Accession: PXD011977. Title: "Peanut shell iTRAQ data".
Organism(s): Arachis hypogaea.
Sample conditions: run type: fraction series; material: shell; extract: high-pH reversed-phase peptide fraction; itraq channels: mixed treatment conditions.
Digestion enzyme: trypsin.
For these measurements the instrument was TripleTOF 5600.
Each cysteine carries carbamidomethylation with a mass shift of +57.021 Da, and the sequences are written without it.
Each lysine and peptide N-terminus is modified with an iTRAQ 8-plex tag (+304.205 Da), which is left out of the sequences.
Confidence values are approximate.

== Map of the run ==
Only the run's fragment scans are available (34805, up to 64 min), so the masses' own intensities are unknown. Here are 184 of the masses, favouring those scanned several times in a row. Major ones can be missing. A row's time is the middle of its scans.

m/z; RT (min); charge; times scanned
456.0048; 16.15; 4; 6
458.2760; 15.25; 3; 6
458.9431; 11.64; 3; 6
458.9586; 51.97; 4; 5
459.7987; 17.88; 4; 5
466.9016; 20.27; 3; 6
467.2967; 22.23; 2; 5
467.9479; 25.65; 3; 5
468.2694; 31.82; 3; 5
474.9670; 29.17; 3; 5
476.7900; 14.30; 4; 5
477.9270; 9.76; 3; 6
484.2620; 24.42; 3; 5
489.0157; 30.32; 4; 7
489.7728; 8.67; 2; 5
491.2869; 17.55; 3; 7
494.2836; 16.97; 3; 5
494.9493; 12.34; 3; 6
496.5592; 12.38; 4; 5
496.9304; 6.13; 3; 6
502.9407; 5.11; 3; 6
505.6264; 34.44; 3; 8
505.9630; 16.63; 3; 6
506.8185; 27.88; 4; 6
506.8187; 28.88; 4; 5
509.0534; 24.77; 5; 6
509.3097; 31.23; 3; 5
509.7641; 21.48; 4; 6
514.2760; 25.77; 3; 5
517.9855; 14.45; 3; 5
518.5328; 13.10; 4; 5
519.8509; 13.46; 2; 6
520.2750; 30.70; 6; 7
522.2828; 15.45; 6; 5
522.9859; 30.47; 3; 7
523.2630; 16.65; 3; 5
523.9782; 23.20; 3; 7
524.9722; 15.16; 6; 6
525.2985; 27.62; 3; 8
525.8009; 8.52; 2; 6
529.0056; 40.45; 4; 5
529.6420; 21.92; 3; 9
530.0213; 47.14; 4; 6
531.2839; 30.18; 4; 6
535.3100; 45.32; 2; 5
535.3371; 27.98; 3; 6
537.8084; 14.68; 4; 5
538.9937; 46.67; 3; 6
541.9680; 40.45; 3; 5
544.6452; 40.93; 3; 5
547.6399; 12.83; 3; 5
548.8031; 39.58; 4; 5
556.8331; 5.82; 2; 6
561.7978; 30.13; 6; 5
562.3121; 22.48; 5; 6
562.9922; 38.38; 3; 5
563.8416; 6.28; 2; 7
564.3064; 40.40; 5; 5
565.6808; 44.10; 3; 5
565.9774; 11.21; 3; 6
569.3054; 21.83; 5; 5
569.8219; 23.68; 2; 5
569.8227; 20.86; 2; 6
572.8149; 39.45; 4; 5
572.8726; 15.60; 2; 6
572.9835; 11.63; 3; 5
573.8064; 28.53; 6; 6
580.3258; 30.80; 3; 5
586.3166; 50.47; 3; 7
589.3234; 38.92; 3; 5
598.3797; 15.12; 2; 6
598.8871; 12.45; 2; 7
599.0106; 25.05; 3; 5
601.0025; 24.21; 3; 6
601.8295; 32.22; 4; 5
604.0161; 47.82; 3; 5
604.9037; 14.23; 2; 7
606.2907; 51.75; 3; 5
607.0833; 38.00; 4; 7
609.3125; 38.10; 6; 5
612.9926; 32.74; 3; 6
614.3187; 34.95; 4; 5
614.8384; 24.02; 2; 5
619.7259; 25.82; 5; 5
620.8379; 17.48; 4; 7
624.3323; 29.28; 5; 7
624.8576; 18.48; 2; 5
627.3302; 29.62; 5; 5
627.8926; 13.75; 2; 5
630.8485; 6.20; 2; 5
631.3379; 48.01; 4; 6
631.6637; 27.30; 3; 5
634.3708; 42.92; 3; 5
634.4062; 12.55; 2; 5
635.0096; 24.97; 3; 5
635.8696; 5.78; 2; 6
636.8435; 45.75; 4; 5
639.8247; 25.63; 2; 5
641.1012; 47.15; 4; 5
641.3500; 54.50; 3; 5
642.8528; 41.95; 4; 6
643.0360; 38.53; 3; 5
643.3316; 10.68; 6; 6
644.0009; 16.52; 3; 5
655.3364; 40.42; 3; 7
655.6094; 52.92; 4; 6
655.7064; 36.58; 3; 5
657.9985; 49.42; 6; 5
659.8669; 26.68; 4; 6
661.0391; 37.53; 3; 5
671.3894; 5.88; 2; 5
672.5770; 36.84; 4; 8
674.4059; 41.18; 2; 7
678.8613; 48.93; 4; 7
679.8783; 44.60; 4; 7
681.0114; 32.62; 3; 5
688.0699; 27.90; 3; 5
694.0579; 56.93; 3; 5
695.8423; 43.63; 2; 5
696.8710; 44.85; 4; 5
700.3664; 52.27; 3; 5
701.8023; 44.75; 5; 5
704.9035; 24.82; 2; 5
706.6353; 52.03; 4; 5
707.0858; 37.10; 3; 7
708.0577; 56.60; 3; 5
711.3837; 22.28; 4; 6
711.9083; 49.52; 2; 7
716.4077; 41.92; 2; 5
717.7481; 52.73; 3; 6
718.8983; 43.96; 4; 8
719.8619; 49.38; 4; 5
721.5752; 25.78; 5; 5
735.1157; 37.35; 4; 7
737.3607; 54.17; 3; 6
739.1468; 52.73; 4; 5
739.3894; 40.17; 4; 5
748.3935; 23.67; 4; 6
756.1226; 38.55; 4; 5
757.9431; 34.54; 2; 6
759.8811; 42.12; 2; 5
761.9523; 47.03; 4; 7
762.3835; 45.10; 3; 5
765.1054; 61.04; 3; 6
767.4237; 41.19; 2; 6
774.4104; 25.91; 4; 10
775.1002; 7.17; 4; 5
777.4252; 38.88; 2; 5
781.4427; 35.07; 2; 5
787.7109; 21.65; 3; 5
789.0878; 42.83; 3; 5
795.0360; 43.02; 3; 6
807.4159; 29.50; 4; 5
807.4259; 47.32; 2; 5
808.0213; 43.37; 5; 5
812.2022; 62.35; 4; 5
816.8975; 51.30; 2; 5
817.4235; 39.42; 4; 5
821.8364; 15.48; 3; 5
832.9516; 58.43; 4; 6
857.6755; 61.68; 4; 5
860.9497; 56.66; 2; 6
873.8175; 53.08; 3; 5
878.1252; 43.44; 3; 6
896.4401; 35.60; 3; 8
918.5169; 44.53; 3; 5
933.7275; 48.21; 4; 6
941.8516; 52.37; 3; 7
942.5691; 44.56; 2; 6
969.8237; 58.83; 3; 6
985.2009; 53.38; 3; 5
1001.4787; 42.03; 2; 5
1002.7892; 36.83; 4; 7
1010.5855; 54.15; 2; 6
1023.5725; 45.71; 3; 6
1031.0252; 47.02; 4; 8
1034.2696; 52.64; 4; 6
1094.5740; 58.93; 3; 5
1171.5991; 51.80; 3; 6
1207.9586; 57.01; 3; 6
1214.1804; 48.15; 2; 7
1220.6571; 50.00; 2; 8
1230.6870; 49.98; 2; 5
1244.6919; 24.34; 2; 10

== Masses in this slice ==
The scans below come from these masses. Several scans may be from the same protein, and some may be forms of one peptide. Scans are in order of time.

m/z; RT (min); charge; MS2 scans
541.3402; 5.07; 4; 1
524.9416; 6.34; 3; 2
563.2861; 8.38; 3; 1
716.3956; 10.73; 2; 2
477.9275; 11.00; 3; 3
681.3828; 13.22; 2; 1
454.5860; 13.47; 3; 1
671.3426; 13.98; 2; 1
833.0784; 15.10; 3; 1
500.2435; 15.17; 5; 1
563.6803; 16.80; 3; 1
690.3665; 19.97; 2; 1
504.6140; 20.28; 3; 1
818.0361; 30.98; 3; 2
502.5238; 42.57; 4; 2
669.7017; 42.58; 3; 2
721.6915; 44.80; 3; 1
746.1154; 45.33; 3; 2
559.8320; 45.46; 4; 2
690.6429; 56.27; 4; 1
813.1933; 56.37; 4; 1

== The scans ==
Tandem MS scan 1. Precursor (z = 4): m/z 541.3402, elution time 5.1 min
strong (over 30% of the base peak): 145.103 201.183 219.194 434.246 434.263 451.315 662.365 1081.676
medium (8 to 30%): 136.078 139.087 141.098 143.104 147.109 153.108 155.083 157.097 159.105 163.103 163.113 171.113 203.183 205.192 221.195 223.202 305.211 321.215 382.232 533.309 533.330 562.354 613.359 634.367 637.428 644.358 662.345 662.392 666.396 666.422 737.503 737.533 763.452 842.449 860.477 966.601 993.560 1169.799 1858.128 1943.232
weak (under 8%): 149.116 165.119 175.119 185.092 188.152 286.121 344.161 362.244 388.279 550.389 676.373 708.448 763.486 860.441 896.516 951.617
Best candidate: KKPGMASVK - fairly high, 90%
From: NADH dehydrogenase [ubiquinone] 1 alpha subcomplex subunit 13 (Ahy_B03g062092, A0A444ZT40)
Matched peaks: y_1 = 451.315; whole tag = 305.211; b_1 = 737.503; b_2 = 1169.799; y_3 = 637.428; y_7 = 993.560; y_2 = 550.389; y_6 = 896.516; y_4 = 708.448; b_6++ = 763.486

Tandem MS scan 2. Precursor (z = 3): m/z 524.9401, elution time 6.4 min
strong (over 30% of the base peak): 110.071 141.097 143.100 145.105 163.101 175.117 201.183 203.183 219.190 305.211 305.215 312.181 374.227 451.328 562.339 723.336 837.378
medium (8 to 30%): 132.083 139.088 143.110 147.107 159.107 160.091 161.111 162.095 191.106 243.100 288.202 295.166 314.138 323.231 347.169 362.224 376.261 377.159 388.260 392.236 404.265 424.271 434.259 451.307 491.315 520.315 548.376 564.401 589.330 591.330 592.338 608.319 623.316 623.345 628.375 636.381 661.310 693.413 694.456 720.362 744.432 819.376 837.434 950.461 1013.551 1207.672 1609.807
Best candidate: TSDDNLVPDHR - medium, 65%
From: tRNA-5-taurinomethyluridine 2-sulfurtransferase (Ahy_A02g009581, A0A445EHG4), if the peptide is right
Matched peaks: b_5 = 837.378; b_4 = 723.336; y_1 = 175.117; imm. H = 110.071; whole tag = 305.211; b_3 = 608.319; b_6 = 950.461; b_5-H2O = 819.376; y_5 = 623.316

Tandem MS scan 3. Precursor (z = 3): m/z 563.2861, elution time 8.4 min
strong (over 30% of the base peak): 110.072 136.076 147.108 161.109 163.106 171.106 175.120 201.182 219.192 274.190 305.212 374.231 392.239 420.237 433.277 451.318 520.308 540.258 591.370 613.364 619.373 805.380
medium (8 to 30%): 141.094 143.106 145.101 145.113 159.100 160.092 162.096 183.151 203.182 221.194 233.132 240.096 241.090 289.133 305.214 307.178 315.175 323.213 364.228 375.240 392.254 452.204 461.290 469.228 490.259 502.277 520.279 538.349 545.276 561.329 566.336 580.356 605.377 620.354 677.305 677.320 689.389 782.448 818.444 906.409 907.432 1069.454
Best candidate: SQVYTQHAYMR - high, 99%
From: Proteasome subunit alpha type (Ahy_A01g004655, A0A445ANY1)
Matched peaks: b_2 = 520.308; imm. H = 110.072; imm. Y = 136.076; y_4 = 540.258; y_1 = 175.120; b_3 = 619.373; y_6 = 805.380; a_3 = 591.370; b_1 = 392.239; y_3 = 469.228; whole tag = 305.214; y_2-NH3 = 289.133; y_3-NH3 = 452.204; y_5 = 677.320; b_4 = 782.448; y_7 = 906.409

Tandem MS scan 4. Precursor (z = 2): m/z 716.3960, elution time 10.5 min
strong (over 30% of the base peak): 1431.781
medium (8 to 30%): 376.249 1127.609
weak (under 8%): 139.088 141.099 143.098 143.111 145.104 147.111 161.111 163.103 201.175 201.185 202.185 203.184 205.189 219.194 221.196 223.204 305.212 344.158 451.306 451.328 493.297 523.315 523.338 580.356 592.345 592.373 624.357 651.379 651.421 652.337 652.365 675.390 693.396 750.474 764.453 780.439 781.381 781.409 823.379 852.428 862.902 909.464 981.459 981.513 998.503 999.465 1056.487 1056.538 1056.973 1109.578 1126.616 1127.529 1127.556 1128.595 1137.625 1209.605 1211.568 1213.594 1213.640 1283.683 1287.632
Best candidate: AFEEAEK - fairly high, 85%
From: Cell division cycle protein 48 (Ahy_A08g039356, A0A445BWH0)
Matched peaks: precursor = 1431.781; b_1 = 376.249; y_6 = 1056.538; whole tag = 305.212; b_4 = 781.409; b_3 = 652.365; y_4 = 780.439; y_2 = 580.356; b_2 = 523.315; b_5 = 852.428; a_3 = 624.357

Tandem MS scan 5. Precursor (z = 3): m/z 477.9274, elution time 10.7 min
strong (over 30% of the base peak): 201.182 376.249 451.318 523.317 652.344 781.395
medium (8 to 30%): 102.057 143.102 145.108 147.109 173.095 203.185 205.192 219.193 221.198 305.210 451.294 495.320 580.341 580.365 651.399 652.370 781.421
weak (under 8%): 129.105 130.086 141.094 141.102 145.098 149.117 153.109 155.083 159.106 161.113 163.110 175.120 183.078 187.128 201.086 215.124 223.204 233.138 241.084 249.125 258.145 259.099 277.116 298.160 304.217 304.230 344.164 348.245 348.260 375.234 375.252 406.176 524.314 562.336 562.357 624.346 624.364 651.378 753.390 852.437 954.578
Same neutral mass as scan 4, at another charge and at about the same time. Shared peaks include scan 4's b_1, b_2, b_3, b_4, b_5 and y_2.
Best candidate: AFEEAEK - high, 99%
From: Cell division cycle protein 48 (Ahy_A08g039356, A0A445BWH0)
Matched peaks: b_1 = 376.249; b_2 = 523.317; y_1 = 451.318; b_4 = 781.395; b_3 = 652.370; a_2 = 495.320; y_2 = 580.365; whole tag = 305.210; y_3 = 651.399; b_5 = 852.437; y_2-H2O = 562.357; a_3 = 624.364; int. FE = 277.116; a_1 = 348.260; int. EA = 201.086; int. FE-CO = 249.125; int. EA-H2O = 183.078

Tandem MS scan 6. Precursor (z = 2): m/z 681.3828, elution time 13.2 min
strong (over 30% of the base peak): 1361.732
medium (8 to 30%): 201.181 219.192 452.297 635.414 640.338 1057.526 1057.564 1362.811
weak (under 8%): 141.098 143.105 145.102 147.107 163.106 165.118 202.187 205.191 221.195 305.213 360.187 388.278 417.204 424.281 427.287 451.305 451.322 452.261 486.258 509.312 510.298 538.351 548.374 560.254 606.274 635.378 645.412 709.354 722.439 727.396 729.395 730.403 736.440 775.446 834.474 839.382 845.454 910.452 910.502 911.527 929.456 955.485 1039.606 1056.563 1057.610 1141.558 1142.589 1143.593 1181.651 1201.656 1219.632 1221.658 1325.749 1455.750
Best candidate: FGMSPSK - fairly high, 90%
From: Cell division cycle protein 48 (Ahy_A08g039356, A0A445BWH0)
Matched peaks: y_3 = 635.414; b_3 = 640.338; whole tag = 305.213; y_6 = 910.502; y_2 = 538.351; y_1 = 451.322; y_4 = 722.439; b_4-H2O = 709.354; a_1 = 424.281; b_2 = 509.312

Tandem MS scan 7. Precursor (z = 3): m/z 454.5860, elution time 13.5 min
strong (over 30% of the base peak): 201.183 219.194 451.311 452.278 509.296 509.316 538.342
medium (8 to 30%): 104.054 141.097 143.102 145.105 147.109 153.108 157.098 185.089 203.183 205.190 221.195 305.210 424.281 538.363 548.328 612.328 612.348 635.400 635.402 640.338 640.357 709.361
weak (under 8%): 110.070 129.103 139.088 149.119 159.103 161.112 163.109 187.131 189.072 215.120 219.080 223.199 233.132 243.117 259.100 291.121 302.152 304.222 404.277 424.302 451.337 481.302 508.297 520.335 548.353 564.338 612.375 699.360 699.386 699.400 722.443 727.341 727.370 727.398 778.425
The same neutral mass as scan 6, at another charge and at about the same time. Recurring here: that scan's b_3, y_1, y_2, y_3 and y_4.
Best candidate: FGMSPSK - high, 99%
From: Cell division cycle protein 48 (Ahy_A08g039356, A0A445BWH0)
Matched peaks: b_2 = 509.296; b_1 = 452.278; y_2 = 538.342; y_1 = 451.311; b_3 = 640.338; whole tag = 305.210; y_3 = 635.402; a_1 = 424.281; a_3 = 612.348; b_4-H2O = 709.361; imm. M = 104.054; int. SP = 185.089; b_4 = 727.370; a_2 = 481.302; y_2-H2O = 520.335; int. MS = 219.080; y_4 = 722.443

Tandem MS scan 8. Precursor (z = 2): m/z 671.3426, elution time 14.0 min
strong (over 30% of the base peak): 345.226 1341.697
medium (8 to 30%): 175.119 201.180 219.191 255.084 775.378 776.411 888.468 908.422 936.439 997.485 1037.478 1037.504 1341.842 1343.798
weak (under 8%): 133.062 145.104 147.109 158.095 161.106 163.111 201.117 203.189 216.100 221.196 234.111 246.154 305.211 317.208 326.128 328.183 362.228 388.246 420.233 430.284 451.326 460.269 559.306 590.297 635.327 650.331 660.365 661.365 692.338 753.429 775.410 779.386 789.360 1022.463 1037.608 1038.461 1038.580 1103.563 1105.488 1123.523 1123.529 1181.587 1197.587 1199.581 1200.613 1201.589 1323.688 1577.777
Best candidate: TFAEEDIGR - low, 60%
From: tRNA-5-taurinomethyluridine 2-sulfurtransferase (Ahy_A02g009581, A0A445EHG4), if the peptide is right
Matched peaks: precursor = 1341.697; y_3 = 345.226; y_8 = 936.439; b_6 = 997.485; y_1 = 175.119; y_7 = 789.360; y_1-NH3 = 158.095; whole tag = 305.211
Probably mixed in: DSQGSENTLDTEALAR (3+, m/z 671.00): y_2 = 246.154; b_3 = 635.327; y_6 = 660.365; b_5 = 779.386; b_6 = 908.422; b_7 = 1022.463; y_10 = 1103.563; b_8 = 1123.523

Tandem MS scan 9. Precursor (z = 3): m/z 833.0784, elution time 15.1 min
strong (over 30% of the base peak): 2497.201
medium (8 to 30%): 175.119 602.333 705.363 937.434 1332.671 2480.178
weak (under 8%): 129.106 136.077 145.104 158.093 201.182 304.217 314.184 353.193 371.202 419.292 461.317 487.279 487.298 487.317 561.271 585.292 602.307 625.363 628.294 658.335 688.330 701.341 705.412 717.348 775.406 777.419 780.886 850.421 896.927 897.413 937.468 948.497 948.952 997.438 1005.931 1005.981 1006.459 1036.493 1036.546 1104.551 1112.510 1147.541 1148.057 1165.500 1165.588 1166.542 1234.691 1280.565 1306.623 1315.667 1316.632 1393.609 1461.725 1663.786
Best candidate: REDENRLDEVGYDDVGGVR - high, 99%
From: a variant or close relative of Cell division cycle protein 48 (Ahy_A08g039356, A0A445BWH0)
Matched peaks: precursor = 2497.201; b_8 = 1332.671; y_6 = 602.333; y_1 = 175.119; y_9 = 937.434; b_8-NH3++ = 658.335; y_10 = 1036.493; y_5 = 487.298; b_14++ = 1005.981; y_7 = 717.348; y_11-H2O = 1147.541; y_4-NH3 = 371.202; y_1-NH3 = 158.093; b_8-NH3 = 1315.667; y_15 = 1663.786; imm. Y = 136.077; y_3-NH3 = 314.184; b_3++ = 353.193; b_10++ = 780.886; b_9 = 1461.725; b_1 = 461.317; y_6-NH3 = 585.292; y_16++ = 896.927; b_14-NH3++ = 997.438; y_13-H2O++ = 688.330; y_12 = 1280.565; b_6 = 1104.551; b_17++ = 1112.510

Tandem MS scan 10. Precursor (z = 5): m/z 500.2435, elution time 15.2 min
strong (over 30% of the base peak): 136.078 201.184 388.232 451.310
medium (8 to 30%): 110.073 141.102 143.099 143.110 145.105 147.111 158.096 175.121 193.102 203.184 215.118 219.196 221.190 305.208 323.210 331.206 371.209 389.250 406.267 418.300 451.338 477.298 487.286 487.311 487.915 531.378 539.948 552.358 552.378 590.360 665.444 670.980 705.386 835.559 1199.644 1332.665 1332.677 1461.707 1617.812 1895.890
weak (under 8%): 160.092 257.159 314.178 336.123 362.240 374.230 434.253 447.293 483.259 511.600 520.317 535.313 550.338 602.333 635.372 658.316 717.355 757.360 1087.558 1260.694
The same neutral mass as scan 9, at another charge and at about the same time. The peaks in common include scan 9's b_8, b_9, y_1, y_6 and y_7.
Best candidate: REDENRLDEVGYDDVGGVR - fairly high, 95%
From: a variant or close relative of Cell division cycle protein 48 (Ahy_A08g039356, A0A445BWH0)
Matched peaks: y_4 = 388.232; imm. Y = 136.078; b_8 = 1332.677; y_1 = 175.121; b_9 = 1461.707; b_13 = 1895.890; b_11 = 1617.812; b_3 = 705.386; b_14+++ = 670.980; y_1-NH3 = 158.096; b_2 = 590.360; b_9+++ = 487.915; y_3 = 331.206; y_4-NH3 = 371.209; b_7-H2O = 1199.644; b_11+++ = 539.948; int. GYD = 336.123; y_2-NH3 = 257.159; y_6 = 602.333; b_6-NH3 = 1087.558; y_3-NH3 = 314.178; y_7 = 717.355

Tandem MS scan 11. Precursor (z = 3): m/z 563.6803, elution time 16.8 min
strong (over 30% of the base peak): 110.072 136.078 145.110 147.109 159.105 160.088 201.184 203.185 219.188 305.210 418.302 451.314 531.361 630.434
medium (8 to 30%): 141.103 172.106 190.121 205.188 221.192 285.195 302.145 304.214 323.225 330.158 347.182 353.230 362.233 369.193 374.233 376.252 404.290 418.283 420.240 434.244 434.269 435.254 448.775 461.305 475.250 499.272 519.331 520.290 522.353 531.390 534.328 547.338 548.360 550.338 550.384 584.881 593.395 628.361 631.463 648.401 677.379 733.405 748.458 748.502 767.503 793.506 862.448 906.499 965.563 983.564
Best candidate: LIVHESIAAK - high, 99%
From: aminobutyraldehyde dehydrogenase (Ahy_A01g001790, A0A445EPG6)
Matched peaks: y_1 = 451.314; imm. H = 110.072; whole tag = 305.210; b_1 = 418.302; y_2 = 522.353; b_2 = 531.390; y_3 = 593.395; y_5 = 793.506; b_4 = 767.503; b_6 = 983.564; b_5++ = 448.775; b_6-H2O = 965.563

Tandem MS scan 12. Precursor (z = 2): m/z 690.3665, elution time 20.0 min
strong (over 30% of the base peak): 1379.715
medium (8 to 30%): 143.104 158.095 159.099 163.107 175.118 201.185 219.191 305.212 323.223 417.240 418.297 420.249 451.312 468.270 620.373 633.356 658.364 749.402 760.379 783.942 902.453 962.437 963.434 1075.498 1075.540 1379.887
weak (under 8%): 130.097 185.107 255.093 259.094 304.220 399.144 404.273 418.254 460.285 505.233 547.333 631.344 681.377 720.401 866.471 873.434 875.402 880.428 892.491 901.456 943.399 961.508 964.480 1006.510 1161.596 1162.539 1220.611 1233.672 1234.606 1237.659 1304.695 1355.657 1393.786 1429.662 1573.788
Best candidate: LSDEVDLER - high, 99%
From: a variant or close relative of Cell division cycle protein 48 (Ahy_A08g039356, A0A445BWH0)
Matched peaks: y_1 = 175.118; whole tag = 305.212; b_1 = 418.297; y_6 = 760.379; y_8 = 962.437; y_3 = 417.240; y_1-NH3 = 158.095; b_4 = 749.402; y_5 = 631.344; y_7 = 875.402; precursor-H2O++ = 681.377

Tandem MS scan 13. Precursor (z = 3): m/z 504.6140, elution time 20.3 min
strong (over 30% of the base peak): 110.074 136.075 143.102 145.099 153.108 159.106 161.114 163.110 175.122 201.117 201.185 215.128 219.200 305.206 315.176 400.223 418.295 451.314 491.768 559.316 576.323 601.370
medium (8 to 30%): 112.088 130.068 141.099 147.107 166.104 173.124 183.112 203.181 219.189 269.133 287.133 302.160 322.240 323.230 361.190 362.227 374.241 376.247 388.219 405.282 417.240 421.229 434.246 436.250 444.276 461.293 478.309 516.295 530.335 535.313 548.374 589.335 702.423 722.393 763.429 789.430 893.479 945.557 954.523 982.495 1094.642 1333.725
Best candidate: RDFSTAILER - high, 99%
From: a variant or close relative of Cell division cycle protein 48 (Ahy_A08g039356, A0A445BWH0)
Matched peaks: y_1 = 175.122; b_6++ = 491.768; y_5 = 601.370; b_2-NH3 = 559.316; y_3-NH3 = 400.223; y_4 = 530.335; y_6 = 702.423; imm. R-NH3 = 112.088; y_2-NH3 = 287.133; b_5-H2O = 893.479; y_3 = 417.240

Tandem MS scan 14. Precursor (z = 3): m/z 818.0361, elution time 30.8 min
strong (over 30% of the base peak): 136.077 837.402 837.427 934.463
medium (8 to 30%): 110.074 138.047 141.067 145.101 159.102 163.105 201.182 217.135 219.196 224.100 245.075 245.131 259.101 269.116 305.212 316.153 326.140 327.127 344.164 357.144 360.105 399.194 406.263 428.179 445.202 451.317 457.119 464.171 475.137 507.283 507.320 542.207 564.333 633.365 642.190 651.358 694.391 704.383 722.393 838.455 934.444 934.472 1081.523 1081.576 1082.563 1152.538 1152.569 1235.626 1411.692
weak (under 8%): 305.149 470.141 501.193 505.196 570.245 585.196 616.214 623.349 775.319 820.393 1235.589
Best candidate: TTGSADPFATSAGGADEDDLYS - fairly high, 90%
From: a variant or close relative of Cell division cycle protein 48 (Ahy_A08g039356, A0A445BWH0)
Matched peaks: b_6 = 837.427; imm. Y = 136.077; b_5 = 722.393; int. DED = 360.105; b_4 = 651.358; b_9 = 1152.569; y_2 = 269.116; whole tag = 305.212; b_7 = 934.472; b_10-H2O = 1235.626; b_1 = 406.263; b_3 = 564.333; b_12 = 1411.692; b_5-H2O = 704.383

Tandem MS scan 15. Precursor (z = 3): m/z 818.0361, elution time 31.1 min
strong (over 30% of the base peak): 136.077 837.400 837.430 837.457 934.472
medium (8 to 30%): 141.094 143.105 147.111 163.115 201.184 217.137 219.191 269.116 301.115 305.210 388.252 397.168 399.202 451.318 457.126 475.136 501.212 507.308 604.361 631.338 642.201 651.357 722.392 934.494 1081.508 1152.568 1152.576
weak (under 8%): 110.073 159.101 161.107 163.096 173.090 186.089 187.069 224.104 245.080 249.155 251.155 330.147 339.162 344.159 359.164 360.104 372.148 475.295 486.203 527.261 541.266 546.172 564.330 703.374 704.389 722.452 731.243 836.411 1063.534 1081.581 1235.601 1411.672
Same precursor as scan 14 and at about the same time. The peaks in common include that scan's b_3, b_4, b_5, b_6, b_7, b_9 and y_2.
Best candidate: TTGSADPFATSAGGADEDDLYS - fairly high, 90%
From: a variant or close relative of Cell division cycle protein 48 (Ahy_A08g039356, A0A445BWH0)
Matched peaks: b_6 = 837.430; imm. Y = 136.077; b_7 = 934.472; b_5 = 722.392; b_4 = 651.357; b_9 = 1152.576; int. GGAD = 301.115; b_2 = 507.308; whole tag = 305.210; y_2 = 269.116; b_5-H2O = 704.389; b_3 = 564.330; b_10-H2O = 1235.601; int. DED = 360.104; b_8-H2O = 1063.534

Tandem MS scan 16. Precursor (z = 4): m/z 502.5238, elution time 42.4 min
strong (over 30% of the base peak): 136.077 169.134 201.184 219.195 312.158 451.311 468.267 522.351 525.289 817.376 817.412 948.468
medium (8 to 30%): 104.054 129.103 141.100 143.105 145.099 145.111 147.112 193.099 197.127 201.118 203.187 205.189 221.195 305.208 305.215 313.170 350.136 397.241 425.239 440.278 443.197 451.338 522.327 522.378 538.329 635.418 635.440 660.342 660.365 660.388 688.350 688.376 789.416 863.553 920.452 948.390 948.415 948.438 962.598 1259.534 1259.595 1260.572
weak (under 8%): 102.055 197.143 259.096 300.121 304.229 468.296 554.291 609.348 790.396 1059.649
Best candidate: YGYEMPVDILAK - high, 99%
From: Proteasome subunit alpha type (Ahy_A01g004655, A0A445ANY1)
Matched peaks: y_1 = 451.311; y_2 = 522.351; b_2 = 525.289; imm. Y = 136.077; b_4 = 817.412; b_1 = 468.267; y_3 = 635.440; b_3 = 688.350; int. PVDI = 425.239; y_5 = 863.553; b_5 = 948.438; y_9++ = 660.388; b_8 = 1259.595; imm. M = 104.054; int. MPVD = 443.197; whole tag = 305.208; a_1 = 440.278; a_3 = 660.365; y_6 = 962.598; y_7 = 1059.649; imm. E = 102.055

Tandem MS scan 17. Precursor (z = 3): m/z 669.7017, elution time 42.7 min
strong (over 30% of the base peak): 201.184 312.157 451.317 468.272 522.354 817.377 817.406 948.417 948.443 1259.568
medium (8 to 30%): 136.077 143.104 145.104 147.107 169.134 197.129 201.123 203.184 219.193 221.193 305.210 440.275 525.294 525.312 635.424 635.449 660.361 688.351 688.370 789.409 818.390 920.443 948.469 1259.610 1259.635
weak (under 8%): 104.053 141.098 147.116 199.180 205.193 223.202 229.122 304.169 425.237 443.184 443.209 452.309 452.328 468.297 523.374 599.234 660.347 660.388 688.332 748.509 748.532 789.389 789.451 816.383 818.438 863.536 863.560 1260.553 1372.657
The same neutral mass as scan 16, in a different charge state and at about the same time. Recurring here: that scan's b_4, b_5, b_8, y_1, y_2, y_3, y_5 and y_9++.
Best candidate: YGYEMPVDILAK - high, 99%
From: Proteasome subunit alpha type (Ahy_A01g004655, A0A445ANY1)
Matched peaks: int. PVD = 312.157; b_4 = 817.406; y_2 = 522.354; b_5 = 948.443; y_1 = 451.317; b_1 = 468.272; b_2 = 525.294; int. PV-CO = 169.134; y_3 = 635.449; imm. Y = 136.077; a_4 = 789.409; b_3 = 688.370; b_8 = 1259.610; a_3 = 660.361; int. PV = 197.129; a_1 = 440.275; imm. M = 104.053; b_9 = 1372.657; y_9++ = 660.388; y_5 = 863.560; y_4 = 748.532

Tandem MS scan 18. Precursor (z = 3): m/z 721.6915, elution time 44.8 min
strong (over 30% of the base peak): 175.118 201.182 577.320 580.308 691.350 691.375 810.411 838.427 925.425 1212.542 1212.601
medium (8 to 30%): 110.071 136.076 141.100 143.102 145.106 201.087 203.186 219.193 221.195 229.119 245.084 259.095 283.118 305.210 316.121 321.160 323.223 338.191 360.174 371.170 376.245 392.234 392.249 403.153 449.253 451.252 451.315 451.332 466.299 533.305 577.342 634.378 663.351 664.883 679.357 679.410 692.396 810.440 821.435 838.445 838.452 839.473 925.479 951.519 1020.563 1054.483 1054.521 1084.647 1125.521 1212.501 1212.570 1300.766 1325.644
Best candidate: SGQNFLSAEDMVELYR - high, 99%
From: phosphopyruvate hydratase (Ahy_A07g031090, A0A445C2U0)
Matched peaks: b_4 = 691.375; y_6 = 810.411; b_3 = 577.320; y_4 = 580.308; y_1 = 175.118; imm. Y = 136.076; y_9 = 1125.521; y_11 = 1325.644; b_6 = 951.519; a_5 = 810.440; whole tag = 305.210; y_10 = 1212.570; y_2-NH3 = 321.160; b_5 = 838.445; y_8 = 1054.483; b_1 = 392.249

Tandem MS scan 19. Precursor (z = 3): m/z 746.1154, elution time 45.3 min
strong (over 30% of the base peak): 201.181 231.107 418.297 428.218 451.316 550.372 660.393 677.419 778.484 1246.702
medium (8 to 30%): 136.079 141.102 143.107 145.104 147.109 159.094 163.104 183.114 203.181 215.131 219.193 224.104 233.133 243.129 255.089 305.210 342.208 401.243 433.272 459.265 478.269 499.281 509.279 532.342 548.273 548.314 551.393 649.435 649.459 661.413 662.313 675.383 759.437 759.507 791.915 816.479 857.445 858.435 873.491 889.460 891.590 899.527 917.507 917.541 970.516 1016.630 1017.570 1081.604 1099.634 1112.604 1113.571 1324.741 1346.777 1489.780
Best candidate: INQVGTVTEVIEVVK - high, 99%
From: phosphopyruvate hydratase (Ahy_A07g031090, A0A445C2U0)
Matched peaks: y_1 = 451.316; y_4 = 778.484; b_1 = 418.297; b_9 = 1246.702; b_3 = 660.393; b_2 = 532.342; b_6-H2O = 899.527; b_6 = 917.541; b_8-H2O = 1099.634; y_5 = 891.590; b_5 = 816.479; y_3 = 649.459

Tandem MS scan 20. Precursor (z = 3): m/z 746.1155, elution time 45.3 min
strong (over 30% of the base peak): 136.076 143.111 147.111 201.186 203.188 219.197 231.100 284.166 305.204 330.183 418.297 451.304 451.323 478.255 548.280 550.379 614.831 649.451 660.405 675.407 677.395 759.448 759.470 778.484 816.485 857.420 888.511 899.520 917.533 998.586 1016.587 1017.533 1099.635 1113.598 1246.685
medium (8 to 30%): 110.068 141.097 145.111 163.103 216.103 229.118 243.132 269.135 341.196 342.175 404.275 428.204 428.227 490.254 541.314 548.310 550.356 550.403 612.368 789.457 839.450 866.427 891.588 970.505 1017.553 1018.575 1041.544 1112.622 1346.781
Same precursor as scan 19 and at about the same time. Recurring here: that scan's b_3, b_5, b_6, b_9, y_1, y_3, y_4 and y_5.
Best candidate: INQVGTVTEVIEVVK - high, 99%
From: phosphopyruvate hydratase (Ahy_A07g031090, A0A445C2U0)
Matched peaks: b_3 = 660.405; b_4 = 759.470; b_6-H2O = 899.520; b_7 = 1016.587; y_1 = 451.323; y_4 = 778.484; b_6 = 917.533; b_1 = 418.297; b_5 = 816.485; b_8-H2O = 1099.635; b_9 = 1246.685; y_2 = 550.379; y_3 = 649.451; b_7-H2O = 998.586; int. NQV = 342.175; y_5 = 891.588

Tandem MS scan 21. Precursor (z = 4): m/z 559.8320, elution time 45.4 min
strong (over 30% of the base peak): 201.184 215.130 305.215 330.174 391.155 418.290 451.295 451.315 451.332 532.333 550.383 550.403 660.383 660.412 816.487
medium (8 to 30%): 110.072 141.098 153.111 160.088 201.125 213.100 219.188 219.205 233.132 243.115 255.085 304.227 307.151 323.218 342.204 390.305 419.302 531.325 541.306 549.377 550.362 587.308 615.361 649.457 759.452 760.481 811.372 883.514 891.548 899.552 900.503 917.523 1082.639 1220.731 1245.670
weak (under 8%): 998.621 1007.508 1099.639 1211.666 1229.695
Same neutral mass as scan 19, in a different charge state and at about the same time. Shared peaks include scan 19's b_1, b_2, b_3, b_5, b_6, y_1 and y_3.
Best candidate: INQVGTVTEVIEVVK - high, 99%
From: phosphopyruvate hydratase (Ahy_A07g031090, A0A445C2U0)
Matched peaks: b_1 = 418.290; b_2 = 532.333; b_3 = 660.383; y_2 = 550.383; y_1 = 451.315; y_9++ = 660.412; b_5 = 816.487; b_4 = 759.452; y_3 = 649.457; b_6 = 917.523; a_1 = 390.305; b_6-NH3 = 900.503; y_4-H2O = 760.481; y_8 = 1220.731; b_8-H2O = 1099.639

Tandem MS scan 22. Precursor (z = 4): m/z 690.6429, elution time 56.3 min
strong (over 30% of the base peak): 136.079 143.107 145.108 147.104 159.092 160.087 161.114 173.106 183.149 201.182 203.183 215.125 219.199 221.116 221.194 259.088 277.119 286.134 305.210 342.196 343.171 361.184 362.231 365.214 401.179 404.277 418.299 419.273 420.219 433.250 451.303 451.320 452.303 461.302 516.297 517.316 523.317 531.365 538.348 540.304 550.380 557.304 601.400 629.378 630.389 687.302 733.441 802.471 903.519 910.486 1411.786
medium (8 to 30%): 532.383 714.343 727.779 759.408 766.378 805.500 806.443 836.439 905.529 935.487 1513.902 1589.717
Best candidate: no peptide assigned

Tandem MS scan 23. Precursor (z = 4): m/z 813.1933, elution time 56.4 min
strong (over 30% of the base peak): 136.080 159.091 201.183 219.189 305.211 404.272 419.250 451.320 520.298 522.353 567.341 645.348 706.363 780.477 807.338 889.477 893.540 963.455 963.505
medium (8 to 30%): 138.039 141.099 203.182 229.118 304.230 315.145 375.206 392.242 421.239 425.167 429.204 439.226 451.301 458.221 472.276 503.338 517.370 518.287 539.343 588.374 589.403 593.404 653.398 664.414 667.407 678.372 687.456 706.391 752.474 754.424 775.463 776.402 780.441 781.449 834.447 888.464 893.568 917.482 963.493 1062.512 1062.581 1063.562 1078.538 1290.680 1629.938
Best candidate: VYVGGLPPTANEQSVATFFSQVMAK - fairly high, 90%
From: RRM domain-containing protein (Ahy_A05g021683, A0A445CY22)
Matched peaks: y_1 = 451.320; b_6 = 893.540; y_2 = 522.353; b_2 = 567.341; whole tag = 305.211; y_4 = 752.474; y_3 = 653.398; b_5 = 780.441; a_2 = 539.343

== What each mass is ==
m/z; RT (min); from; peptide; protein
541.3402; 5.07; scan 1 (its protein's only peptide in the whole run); KKPGMASVK; NADH dehydrogenase [ubiquinone] 1 alpha subcomplex subunit 13 (A0A444ZT40) (rests on one peptide)
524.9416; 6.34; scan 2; TSDDNLVPDHR (uncertain); tRNA-5-taurinomethyluridine 2-sulfurtransferase (A0A445EHG4), if the peptide is right
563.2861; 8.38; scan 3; SQVYTQHAYMR; Proteasome subunit alpha type (A0A445ANY1)
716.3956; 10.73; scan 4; AFEEAEK; Cell division cycle protein 48 (A0A445BWH0)
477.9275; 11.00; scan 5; AFEEAEK; Cell division cycle protein 48 (A0A445BWH0)
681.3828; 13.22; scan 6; FGMSPSK; Cell division cycle protein 48 (A0A445BWH0)
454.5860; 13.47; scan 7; FGMSPSK; Cell division cycle protein 48 (A0A445BWH0)
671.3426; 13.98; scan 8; TFAEEDIGR (uncertain); tRNA-5-taurinomethyluridine 2-sulfurtransferase (A0A445EHG4), if the peptide is right
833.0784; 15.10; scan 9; REDENRLDEVGYDDVGGVR; a variant or close relative of Cell division cycle protein 48 (A0A445BWH0)
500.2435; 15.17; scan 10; REDENRLDEVGYDDVGGVR; a variant or close relative of Cell division cycle protein 48 (A0A445BWH0)
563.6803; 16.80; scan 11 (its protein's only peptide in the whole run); LIVHESIAAK; aminobutyraldehyde dehydrogenase (A0A445EPG6) (rests on one peptide)
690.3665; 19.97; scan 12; LSDEVDLER; a variant or close relative of Cell division cycle protein 48 (A0A445BWH0)
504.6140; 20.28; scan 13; RDFSTAILER; a variant or close relative of Cell division cycle protein 48 (A0A445BWH0)
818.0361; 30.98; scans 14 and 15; TTGSADPFATSAGGADEDDLYS; a variant or close relative of Cell division cycle protein 48 (A0A445BWH0)
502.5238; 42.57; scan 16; YGYEMPVDILAK; Proteasome subunit alpha type (A0A445ANY1)
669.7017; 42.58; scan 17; YGYEMPVDILAK; Proteasome subunit alpha type (A0A445ANY1)
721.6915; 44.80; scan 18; SGQNFLSAEDMVELYR; phosphopyruvate hydratase (A0A445C2U0)
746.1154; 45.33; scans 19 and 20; INQVGTVTEVIEVVK; phosphopyruvate hydratase (A0A445C2U0)
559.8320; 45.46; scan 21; INQVGTVTEVIEVVK; phosphopyruvate hydratase (A0A445C2U0)
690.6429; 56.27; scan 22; unknown; -
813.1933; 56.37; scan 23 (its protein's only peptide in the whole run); VYVGGLPPTANEQSVATFFSQVMAK; RRM domain-containing protein (A0A445CY22) (rests on one peptide)

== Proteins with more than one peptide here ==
- Scans 3, 16 and 17: 2 peptides of Proteasome subunit alpha type (Ahy_A01g004655, A0A445ANY1). These scans cover residues 105-116 and 122-132 of its 246 residues.
- Scans 4, 5, 6, 7, 9, 10, 12, 13, 14 and 15: 6 peptides of Cell division cycle protein 48 (Ahy_A08g039356, A0A445BWH0) or of its close relatives.
- Scans 18, 19, 20 and 21: 2 peptides of phosphopyruvate hydratase (Ahy_A07g031090, A0A445C2U0). These scans cover residues 334-349 and 412-426 of its 500 residues.